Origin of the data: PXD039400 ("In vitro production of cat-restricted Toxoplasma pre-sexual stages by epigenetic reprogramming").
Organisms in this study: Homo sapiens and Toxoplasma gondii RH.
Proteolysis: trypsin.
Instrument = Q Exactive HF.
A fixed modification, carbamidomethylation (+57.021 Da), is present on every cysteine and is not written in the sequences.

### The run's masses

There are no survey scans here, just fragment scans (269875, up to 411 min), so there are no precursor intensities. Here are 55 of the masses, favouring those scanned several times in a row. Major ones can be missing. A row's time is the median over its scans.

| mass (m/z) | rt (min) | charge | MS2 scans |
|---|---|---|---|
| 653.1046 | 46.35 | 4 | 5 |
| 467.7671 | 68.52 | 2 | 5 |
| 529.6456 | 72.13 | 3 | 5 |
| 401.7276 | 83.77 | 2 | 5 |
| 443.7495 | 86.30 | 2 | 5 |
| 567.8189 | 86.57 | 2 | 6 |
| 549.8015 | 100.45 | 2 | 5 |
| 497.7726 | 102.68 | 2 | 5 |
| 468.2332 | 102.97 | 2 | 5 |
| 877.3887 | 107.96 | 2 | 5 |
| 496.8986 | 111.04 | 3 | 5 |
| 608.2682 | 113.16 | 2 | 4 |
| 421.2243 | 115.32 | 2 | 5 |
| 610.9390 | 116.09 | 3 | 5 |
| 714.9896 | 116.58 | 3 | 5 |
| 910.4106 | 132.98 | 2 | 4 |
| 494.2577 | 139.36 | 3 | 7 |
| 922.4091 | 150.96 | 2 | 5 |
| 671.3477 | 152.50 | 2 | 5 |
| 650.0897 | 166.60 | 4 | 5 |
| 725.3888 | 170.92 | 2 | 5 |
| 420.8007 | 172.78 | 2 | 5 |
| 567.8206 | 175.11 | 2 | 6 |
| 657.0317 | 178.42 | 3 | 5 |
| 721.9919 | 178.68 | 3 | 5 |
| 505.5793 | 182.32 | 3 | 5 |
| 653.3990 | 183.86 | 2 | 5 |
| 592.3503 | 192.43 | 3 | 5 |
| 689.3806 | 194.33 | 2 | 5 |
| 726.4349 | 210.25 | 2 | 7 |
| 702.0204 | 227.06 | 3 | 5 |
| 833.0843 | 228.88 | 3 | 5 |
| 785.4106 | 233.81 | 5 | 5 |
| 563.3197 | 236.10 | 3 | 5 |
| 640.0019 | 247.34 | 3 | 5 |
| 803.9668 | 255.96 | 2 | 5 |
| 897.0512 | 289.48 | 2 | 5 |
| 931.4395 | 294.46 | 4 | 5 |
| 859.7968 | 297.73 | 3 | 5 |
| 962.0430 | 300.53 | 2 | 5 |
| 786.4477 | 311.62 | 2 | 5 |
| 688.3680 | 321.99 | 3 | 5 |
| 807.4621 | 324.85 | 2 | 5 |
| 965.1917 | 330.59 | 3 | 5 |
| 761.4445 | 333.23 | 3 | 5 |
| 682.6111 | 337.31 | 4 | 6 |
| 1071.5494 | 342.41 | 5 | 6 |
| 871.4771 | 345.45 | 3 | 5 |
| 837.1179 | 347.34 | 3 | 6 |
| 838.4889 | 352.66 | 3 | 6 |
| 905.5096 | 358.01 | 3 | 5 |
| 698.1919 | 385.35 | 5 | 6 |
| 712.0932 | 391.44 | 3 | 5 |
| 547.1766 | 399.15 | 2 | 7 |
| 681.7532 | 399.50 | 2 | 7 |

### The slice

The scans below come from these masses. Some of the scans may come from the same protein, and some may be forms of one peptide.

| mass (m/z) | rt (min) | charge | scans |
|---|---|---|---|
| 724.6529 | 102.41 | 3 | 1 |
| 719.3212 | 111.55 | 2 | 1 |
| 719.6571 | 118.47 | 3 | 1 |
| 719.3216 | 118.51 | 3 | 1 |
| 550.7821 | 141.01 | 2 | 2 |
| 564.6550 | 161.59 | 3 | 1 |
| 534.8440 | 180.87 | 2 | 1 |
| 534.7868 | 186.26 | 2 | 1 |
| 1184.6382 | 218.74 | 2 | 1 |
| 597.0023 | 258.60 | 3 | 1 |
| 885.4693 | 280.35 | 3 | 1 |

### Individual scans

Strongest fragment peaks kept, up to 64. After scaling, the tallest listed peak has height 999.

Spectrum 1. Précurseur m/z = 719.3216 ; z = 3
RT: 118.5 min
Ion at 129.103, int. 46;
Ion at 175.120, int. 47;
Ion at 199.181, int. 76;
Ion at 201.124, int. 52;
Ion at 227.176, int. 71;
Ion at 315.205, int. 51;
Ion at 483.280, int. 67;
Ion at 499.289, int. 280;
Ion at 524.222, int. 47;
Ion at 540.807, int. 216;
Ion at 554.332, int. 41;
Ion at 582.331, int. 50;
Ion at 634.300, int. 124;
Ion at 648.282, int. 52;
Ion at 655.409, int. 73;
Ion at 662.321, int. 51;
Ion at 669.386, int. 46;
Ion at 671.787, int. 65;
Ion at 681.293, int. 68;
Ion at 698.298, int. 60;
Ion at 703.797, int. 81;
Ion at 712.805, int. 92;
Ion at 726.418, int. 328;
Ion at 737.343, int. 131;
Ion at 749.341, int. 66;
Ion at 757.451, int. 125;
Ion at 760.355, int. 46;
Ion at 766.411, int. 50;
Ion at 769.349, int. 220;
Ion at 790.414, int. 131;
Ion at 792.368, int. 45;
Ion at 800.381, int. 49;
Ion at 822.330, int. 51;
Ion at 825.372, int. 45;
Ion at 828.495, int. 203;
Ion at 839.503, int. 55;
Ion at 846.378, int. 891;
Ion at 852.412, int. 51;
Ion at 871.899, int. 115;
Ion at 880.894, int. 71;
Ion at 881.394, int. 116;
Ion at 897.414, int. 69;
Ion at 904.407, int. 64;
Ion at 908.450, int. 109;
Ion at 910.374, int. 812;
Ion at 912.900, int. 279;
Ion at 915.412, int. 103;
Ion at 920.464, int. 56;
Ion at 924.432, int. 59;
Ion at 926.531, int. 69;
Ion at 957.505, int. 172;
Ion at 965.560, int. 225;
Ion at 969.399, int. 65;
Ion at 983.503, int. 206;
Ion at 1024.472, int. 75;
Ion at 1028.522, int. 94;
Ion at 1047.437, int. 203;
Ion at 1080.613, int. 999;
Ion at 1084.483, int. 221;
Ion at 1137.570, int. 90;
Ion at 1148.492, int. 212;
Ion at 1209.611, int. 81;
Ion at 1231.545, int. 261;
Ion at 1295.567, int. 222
Call: LSMGTELEFTHPDM(+15.99)SSAMR - tentative or LSMGTELEFTHPDMSSAM(+15.99)R - tentative
Source protein: Eukaryotic porin domain-containing protein (BN1205_071460, B6KRZ3, Toxoplasma gondii)
Assignments for the leading candidate: 175.12 -> y1, 201.12 -> b2, 524.22 -> y9^2+, 634.30 -> y6-CH4SO, 648.28 -> y11^2+, 698.30 -> y6, 703.80 -> y12-H2O^2+, 712.81 -> y12^2+, 737.34 -> y13-CH4SO^2+, 769.35 -> y13^2+, 846.38 -> y8-CH4SO, 910.37 -> y8, 912.90 -> y16^2+, 1047.44 -> y9, 1084.48 -> y10-CH4SO, 1148.49 -> y10
Further peaks fit a co-eluting peptide: LLEPGSLGGIPSPAK (2+, m/z 718.41): 227.18 -> b2, 315.21 -> y3, 499.29 -> y5, 726.42 -> y8, 839.50 -> y9, 926.53 -> y10, 1080.61 -> y12

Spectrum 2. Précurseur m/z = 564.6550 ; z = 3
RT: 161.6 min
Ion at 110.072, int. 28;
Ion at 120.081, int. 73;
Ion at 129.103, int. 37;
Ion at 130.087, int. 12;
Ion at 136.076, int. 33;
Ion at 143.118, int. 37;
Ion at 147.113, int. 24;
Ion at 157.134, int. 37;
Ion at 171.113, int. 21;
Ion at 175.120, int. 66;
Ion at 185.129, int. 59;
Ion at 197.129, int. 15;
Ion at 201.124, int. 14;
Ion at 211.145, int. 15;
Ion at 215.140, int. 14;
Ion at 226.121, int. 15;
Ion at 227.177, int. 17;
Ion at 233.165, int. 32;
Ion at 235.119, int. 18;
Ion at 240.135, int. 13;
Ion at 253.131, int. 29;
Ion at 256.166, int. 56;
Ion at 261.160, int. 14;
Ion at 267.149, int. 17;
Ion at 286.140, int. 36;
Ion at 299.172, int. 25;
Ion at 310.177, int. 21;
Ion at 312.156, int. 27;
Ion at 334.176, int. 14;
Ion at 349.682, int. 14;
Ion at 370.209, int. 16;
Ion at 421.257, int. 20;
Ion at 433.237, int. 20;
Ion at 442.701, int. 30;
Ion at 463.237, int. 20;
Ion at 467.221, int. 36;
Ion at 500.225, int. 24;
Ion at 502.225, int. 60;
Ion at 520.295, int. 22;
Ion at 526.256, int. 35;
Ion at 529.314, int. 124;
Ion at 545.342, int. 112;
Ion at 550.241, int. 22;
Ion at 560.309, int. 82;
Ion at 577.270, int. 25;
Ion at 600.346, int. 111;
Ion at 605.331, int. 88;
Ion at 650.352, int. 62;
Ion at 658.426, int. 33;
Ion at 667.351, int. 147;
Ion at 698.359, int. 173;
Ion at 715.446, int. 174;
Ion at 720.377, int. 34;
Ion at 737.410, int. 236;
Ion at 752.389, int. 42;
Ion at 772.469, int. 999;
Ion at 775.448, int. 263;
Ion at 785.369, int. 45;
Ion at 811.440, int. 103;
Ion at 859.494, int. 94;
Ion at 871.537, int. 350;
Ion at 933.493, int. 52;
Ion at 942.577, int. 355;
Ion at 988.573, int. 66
Call: AVQALGDLLLHQATNK - good
Source protein: peptidylprolyl isomerase (BN1205_037660, A0A0F7V615, Toxoplasma gondii)
Assignments: 110.07 -> imm(H), 129.10 -> y1-H2O, 130.09 -> y1-NH3, 143.12 -> a2, 147.11 -> y1, 171.11 -> b2, 261.16 -> y2, 299.17 -> b3, 349.68 -> y6^2+, 370.21 -> b4, 433.24 -> y4, 605.33 -> y11^2+, 698.36 -> y6, 811.44 -> y7
Further peaks fit a co-eluting peptide: ALAVGGLGSIIR (2+, m/z 563.85): 175.12 -> y1, 185.13 -> b2, 256.17 -> b3, 545.34 -> y5, 658.43 -> y6, 715.45 -> y7, 772.47 -> y8, 871.54 -> y9, 942.58 -> y10

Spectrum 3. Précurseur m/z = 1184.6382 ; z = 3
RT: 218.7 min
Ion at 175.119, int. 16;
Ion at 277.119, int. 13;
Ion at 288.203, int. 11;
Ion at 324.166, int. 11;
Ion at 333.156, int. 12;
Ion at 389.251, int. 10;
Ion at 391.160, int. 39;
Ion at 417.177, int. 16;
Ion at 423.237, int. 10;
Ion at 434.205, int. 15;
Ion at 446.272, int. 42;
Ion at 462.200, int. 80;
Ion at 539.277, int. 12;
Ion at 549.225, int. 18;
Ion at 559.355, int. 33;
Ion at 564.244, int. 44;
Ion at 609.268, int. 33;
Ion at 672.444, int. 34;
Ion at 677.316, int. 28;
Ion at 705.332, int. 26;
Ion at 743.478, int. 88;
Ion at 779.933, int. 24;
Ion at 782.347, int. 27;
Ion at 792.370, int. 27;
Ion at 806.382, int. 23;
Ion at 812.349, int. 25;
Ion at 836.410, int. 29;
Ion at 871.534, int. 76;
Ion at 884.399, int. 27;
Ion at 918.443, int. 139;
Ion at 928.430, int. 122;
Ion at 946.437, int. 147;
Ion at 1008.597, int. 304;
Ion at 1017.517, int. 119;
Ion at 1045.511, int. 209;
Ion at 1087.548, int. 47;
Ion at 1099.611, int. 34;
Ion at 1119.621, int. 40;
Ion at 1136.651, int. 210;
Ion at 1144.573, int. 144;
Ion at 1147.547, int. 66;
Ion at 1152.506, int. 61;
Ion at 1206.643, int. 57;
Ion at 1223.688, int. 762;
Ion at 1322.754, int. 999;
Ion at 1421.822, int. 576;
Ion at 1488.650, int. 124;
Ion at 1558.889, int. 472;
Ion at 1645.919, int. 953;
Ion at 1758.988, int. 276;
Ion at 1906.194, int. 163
Call: unassigned

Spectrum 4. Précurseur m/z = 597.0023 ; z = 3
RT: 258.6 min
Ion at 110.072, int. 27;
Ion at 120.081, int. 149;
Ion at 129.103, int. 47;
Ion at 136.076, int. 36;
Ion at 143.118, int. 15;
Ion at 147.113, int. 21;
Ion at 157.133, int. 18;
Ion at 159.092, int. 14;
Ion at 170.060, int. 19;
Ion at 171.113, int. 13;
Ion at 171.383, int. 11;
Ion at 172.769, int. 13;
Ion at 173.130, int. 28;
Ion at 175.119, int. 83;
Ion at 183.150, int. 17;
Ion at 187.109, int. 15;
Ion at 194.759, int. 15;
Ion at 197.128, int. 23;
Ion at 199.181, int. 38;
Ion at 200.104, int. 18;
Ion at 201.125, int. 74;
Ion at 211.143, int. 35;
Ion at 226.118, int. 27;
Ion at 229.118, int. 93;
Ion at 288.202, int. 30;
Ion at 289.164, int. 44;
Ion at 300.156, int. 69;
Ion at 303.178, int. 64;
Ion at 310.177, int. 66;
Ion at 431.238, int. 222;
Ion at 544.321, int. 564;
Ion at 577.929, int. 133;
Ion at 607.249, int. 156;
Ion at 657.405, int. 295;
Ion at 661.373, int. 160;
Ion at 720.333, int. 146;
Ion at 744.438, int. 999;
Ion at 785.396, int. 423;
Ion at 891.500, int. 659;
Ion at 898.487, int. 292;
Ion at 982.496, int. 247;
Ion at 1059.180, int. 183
Call: VEALKDEIFSLLQQR - firm
Source protein: SNARE domain-containing protein (BN1205_007490, B9QQA2, Toxoplasma gondii)
Assignments: 120.08 -> imm(F), 175.12 -> y1, 201.13 -> a2, 229.12 -> b2, 300.16 -> b3, 303.18 -> y2, 431.24 -> y3, 544.32 -> y4, 657.41 -> y5, 744.44 -> y6, 891.50 -> y7, 898.49 -> b8

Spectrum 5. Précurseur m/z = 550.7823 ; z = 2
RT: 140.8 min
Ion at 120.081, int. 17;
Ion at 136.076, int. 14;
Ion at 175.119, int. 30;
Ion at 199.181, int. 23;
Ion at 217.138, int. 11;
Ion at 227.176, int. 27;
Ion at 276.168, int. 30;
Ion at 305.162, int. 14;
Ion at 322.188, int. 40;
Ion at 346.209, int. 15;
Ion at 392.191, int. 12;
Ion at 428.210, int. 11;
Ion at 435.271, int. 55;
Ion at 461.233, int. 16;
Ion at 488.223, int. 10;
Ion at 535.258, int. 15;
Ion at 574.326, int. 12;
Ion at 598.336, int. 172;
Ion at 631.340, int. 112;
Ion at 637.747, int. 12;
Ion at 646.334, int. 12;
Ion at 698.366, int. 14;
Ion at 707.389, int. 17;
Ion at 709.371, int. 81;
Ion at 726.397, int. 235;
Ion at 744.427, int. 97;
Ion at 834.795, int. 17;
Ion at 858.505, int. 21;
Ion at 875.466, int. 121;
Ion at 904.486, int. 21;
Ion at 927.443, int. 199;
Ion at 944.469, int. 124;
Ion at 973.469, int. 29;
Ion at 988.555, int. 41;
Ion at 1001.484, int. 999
Call: VGW(+31.99)QYLFR - good
Source protein: Eukaryotic porin domain-containing protein (BN1205_071460, B6KRZ3, Toxoplasma gondii)
Assignments: 120.08 -> imm(F), 136.08 -> imm(Y), 175.12 -> y1, 305.16 -> y2-NH3, 322.19 -> y2, 435.27 -> y3, 598.34 -> y4, 709.37 -> y5-NH3, 726.40 -> y5, 927.44 -> y6-NH3, 944.47 -> y6, 1001.48 -> y7

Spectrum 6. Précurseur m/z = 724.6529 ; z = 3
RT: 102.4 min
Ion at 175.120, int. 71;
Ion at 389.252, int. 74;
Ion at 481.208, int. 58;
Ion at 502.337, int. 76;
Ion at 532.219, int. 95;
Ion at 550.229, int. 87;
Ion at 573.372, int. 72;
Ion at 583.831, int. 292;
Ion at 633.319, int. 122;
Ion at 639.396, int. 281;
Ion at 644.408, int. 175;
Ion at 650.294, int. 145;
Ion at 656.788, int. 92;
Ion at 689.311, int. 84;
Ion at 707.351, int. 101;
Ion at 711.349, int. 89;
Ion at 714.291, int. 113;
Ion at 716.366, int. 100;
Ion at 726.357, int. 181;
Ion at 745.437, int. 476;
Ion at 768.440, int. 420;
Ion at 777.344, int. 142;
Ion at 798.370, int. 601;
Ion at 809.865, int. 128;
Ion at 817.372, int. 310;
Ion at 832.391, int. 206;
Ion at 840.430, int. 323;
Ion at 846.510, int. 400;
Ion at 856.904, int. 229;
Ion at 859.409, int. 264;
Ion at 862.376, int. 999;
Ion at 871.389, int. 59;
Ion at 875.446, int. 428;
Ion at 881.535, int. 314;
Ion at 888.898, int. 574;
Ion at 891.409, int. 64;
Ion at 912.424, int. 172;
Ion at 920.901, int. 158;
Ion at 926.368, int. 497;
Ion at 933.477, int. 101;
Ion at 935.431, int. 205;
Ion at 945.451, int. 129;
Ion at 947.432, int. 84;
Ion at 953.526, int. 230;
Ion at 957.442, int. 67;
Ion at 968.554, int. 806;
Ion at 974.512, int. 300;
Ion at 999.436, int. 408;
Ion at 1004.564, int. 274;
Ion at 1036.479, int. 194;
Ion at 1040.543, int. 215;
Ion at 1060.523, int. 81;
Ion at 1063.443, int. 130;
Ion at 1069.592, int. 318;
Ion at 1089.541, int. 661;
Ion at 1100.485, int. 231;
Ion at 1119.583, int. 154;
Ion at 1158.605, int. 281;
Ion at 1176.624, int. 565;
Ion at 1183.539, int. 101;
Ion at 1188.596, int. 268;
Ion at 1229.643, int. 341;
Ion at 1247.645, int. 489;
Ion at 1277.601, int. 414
Call: LSMGTELEFTHPDM(+15.99)SSAM(+15.99)R - good
Source protein: Eukaryotic porin domain-containing protein (BN1205_071460, B6KRZ3, Toxoplasma gondii)
Assignments: 175.12 -> y1, 532.22 -> y9^2+, 550.23 -> y5-NH3, 650.29 -> y6-CH4SO, 714.29 -> y6, 777.34 -> y13^2+, 862.38 -> y8-CH4SO, 888.90 -> y16-CH4SO^2+, 920.90 -> y16^2+, 926.37 -> y8, 999.44 -> b18^2+, 1063.44 -> y9, 1100.49 -> y10-CH4SO

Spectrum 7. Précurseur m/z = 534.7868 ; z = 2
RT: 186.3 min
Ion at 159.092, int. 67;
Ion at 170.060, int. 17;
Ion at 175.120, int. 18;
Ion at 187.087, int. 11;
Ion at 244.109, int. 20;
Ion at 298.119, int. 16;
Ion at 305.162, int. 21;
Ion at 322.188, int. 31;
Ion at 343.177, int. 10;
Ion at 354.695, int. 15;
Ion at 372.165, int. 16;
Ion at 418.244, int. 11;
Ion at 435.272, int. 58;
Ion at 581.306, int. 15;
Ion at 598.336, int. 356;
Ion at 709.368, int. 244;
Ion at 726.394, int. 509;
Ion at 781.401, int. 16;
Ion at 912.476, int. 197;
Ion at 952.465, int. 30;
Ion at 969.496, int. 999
Against scan 5, the neutral mass is about 31.99 Da lighter. Shared peaks include that scan's y1, y2, y3, y4 and y5. Shifted by that mass: scan 5's y6 to 912.48, y7 to 969.50.
Call: VGWQYLFR - firm
Source protein: Eukaryotic porin domain-containing protein (BN1205_071460, B6KRZ3, Toxoplasma gondii)
Assignments: 159.09 -> imm(W), 175.12 -> y1, 244.11 -> int(GW), 305.16 -> y2-NH3, 322.19 -> y2, 343.18 -> b3, 372.17 -> int(GWQ), 418.24 -> y3-NH3, 435.27 -> y3, 581.31 -> y4-NH3, 598.34 -> y4, 709.37 -> y5-NH3, 726.39 -> y5, 912.48 -> y6, 952.47 -> y7-NH3, 969.50 -> y7

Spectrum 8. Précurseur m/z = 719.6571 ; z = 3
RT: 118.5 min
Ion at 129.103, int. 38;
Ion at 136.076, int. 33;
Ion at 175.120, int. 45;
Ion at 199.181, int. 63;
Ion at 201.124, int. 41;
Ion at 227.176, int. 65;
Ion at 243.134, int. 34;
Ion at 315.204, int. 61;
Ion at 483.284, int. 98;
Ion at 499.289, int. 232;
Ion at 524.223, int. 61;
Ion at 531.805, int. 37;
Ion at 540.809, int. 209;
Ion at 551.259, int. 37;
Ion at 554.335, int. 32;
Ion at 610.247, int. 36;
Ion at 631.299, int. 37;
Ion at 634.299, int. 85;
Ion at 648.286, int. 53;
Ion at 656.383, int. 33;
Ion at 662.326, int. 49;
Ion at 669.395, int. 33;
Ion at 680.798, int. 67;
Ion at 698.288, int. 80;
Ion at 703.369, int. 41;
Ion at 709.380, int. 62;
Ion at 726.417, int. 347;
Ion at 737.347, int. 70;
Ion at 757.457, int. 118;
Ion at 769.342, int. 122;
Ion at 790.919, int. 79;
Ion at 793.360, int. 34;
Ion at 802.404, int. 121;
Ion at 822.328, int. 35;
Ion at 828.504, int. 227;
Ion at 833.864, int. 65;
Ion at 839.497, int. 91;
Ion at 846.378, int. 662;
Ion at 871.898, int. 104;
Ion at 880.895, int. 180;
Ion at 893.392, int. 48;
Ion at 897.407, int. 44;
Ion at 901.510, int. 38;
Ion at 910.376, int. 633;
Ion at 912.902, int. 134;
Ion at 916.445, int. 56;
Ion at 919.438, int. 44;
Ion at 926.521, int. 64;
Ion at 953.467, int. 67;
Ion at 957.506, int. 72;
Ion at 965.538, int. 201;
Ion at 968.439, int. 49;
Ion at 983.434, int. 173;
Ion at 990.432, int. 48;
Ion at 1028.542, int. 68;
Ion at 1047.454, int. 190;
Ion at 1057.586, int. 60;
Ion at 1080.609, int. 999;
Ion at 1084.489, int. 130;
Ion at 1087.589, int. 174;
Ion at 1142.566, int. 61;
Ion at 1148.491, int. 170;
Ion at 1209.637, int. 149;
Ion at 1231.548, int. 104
Call: LSMGTELEFTHPDM(+15.99)SSAMR at M+1 - good or LSMGTELEFTHPDMSSAM(+15.99)R at M+1 - speculative
Source protein: Eukaryotic porin domain-containing protein (BN1205_071460, B6KRZ3, Toxoplasma gondii)
Assignments for the leading candidate: 175.12 -> y1, 201.12 -> b2, 524.22 -> y9^2+, 551.26 -> y5, 634.30 -> y6-CH4SO, 648.29 -> y11^2+, 698.29 -> y6, 737.35 -> y13-CH4SO^2+, 769.34 -> y13^2+, 833.86 -> y14^2+, 846.38 -> y8-CH4SO, 880.90 -> y16-CH4SO^2+, 910.38 -> y8, 912.90 -> y16^2+, 983.43 -> y9-CH4SO, 1047.45 -> y9, 1084.49 -> y10-CH4SO, 1148.49 -> y10, 1231.55 -> y11-CH4SO

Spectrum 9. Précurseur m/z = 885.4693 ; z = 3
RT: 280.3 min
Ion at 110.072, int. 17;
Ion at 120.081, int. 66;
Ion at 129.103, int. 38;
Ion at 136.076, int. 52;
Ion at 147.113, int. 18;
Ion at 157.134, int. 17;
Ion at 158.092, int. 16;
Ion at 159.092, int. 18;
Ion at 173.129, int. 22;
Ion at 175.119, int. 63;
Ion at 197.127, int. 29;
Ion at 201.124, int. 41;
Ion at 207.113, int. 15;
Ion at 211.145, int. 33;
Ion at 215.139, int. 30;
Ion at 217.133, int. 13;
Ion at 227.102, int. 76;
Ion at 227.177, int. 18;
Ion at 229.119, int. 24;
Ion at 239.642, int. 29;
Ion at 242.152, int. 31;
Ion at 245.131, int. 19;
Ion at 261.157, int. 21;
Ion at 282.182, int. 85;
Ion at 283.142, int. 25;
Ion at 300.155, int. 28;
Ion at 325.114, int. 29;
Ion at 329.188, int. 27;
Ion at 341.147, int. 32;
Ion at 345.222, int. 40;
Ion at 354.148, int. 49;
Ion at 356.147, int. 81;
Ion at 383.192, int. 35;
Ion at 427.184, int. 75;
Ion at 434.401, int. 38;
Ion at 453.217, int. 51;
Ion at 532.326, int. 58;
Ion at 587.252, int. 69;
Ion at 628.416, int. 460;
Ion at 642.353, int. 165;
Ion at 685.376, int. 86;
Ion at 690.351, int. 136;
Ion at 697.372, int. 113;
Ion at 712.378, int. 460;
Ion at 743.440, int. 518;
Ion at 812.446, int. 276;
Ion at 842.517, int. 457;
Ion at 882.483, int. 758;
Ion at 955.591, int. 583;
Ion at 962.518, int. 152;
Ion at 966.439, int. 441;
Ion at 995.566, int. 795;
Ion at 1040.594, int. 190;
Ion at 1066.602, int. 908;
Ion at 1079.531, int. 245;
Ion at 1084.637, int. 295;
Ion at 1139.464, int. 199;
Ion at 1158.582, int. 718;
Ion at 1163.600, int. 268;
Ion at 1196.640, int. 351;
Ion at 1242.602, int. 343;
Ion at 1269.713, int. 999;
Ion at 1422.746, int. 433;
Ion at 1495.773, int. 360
Call: VTVILDKDCNPEGGAELVDGLLGIR at M+1 - good
Source protein: peptidylprolyl isomerase (BN1205_037660, A0A0F7V615, Toxoplasma gondii)
Assignments: 158.09 -> y1-NH3, 173.13 -> a2, 175.12 -> y1, 201.12 -> b2, 282.18 -> b3-H2O, 341.15 -> int(NPE), 345.22 -> y3, 628.42 -> y6, 743.44 -> y7, 842.52 -> y8, 955.59 -> y9, 1084.64 -> y10, 1158.58 -> b10, 1269.71 -> y13

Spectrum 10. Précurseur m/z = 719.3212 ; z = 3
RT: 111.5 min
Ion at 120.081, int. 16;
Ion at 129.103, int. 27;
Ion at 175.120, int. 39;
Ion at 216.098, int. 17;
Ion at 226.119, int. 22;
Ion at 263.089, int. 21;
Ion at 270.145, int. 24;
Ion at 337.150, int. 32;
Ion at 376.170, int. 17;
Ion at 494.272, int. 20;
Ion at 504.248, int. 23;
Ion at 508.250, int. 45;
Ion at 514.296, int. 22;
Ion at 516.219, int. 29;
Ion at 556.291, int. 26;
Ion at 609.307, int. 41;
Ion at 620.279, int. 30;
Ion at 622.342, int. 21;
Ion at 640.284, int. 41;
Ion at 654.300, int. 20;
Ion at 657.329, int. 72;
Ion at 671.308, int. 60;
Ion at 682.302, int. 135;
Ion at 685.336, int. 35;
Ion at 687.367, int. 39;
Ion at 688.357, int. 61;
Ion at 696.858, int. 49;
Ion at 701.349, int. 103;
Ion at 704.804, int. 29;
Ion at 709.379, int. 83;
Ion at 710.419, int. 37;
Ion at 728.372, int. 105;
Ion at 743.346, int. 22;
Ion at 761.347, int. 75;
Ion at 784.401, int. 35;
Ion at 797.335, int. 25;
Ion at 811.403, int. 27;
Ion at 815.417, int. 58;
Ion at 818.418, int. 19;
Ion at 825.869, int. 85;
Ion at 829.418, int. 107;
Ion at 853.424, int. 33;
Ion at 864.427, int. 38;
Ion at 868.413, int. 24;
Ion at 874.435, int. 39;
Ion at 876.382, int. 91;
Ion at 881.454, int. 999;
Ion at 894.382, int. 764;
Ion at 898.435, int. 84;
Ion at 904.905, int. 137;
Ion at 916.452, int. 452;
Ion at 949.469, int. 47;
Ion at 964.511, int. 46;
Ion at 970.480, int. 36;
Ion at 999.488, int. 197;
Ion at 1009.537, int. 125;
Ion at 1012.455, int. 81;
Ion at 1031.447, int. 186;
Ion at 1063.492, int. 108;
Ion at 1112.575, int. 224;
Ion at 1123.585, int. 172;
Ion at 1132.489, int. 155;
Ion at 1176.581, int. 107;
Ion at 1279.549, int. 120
Call: LSM(+15.99)GTELEFTHPDMSSAMR - firm
Source protein: Eukaryotic porin domain-containing protein (BN1205_071460, B6KRZ3, Toxoplasma gondii)
Assignments: 120.08 -> imm(F), 175.12 -> y1, 516.22 -> y9^2+, 640.28 -> y11^2+, 671.31 -> b12-H2O^2+, 682.30 -> y6, 704.80 -> y12^2+, 761.35 -> y13^2+, 797.34 -> y7, 825.87 -> y14^2+, 876.38 -> y15^2+, 894.38 -> y8, 904.91 -> y16^2+, 1031.45 -> y9, 1132.49 -> y10, 1279.55 -> y11

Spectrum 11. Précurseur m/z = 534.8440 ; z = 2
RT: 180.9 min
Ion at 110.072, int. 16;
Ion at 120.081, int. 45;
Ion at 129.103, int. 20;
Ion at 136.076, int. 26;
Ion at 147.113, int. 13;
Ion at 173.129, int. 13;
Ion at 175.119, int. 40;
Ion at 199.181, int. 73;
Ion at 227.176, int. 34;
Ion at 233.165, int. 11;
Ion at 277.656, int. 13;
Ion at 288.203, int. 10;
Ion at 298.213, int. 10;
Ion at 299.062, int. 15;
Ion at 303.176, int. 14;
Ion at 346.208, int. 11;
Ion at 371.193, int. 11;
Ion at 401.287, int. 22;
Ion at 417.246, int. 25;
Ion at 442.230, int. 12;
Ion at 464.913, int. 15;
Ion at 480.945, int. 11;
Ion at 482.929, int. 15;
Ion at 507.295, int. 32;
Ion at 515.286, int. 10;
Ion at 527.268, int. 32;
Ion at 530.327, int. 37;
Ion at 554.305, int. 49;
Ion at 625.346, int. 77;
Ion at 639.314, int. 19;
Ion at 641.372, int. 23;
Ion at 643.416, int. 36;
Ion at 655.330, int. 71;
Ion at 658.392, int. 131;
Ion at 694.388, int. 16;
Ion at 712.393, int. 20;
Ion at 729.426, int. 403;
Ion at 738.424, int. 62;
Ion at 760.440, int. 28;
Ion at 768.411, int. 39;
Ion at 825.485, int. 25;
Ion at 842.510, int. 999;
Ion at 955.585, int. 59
Call: LILAQELLR - firm
Source protein: Uncharacterized protein (BN1205_095820, A0A0F7V8E4, Toxoplasma gondii)
Assignments: 175.12 -> y1, 199.18 -> a2, 227.18 -> b2, 288.20 -> y2, 298.21 -> int(ILA), 371.19 -> int(QEL), 401.29 -> y3, 442.23 -> int(LAQE), 530.33 -> y4, 658.39 -> y5, 712.39 -> y6-NH3, 729.43 -> y6, 825.49 -> y7-NH3, 842.51 -> y7, 955.59 -> y8

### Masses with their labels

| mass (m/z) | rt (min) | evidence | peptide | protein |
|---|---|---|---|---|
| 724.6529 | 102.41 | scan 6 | LSMGTELEFTHPDM(+15.99)SSAM(+15.99)R | Eukaryotic porin domain-containing protein (B6KRZ3) |
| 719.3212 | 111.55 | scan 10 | LSM(+15.99)GTELEFTHPDMSSAMR | Eukaryotic porin domain-containing protein (B6KRZ3) |
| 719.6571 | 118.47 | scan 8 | LSMGTELEFTHPDM(+15.99)SSAMR at M+1 (site uncertain) | Eukaryotic porin domain-containing protein (B6KRZ3) |
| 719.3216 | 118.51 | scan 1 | LSMGTELEFTHPDM(+15.99)SSAMR (site uncertain) | Eukaryotic porin domain-containing protein (B6KRZ3) |
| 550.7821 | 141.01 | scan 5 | VGW(+31.99)QYLFR | Eukaryotic porin domain-containing protein (B6KRZ3) |
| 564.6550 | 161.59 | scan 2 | AVQALGDLLLHQATNK | peptidylprolyl isomerase (A0A0F7V615) |
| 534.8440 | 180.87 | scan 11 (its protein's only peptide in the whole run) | LILAQELLR | Uncharacterized protein (A0A0F7V8E4) (rests on one peptide) |
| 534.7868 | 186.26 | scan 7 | VGWQYLFR | Eukaryotic porin domain-containing protein (B6KRZ3) |
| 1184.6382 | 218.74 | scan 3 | unknown | - |
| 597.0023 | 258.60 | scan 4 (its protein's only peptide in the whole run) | VEALKDEIFSLLQQR | SNARE domain-containing protein (B9QQA2) (rests on one peptide) |
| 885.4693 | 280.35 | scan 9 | VTVILDKDCNPEGGAELVDGLLGIR at M+1 | peptidylprolyl isomerase (A0A0F7V615) |

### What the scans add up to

- Scans 1, 5, 6, 7, 8 and 10: 2 peptides of Eukaryotic porin domain-containing protein (BN1205_071460, B6KRZ3, Toxoplasma gondii). These scans cover residues 382-408 of its 466 residues.
- Scans 2 and 9: 2 peptides of peptidylprolyl isomerase (BN1205_037660, A0A0F7V615, Toxoplasma gondii). These scans cover residues 499-514 and 636-660 of its 1031 residues.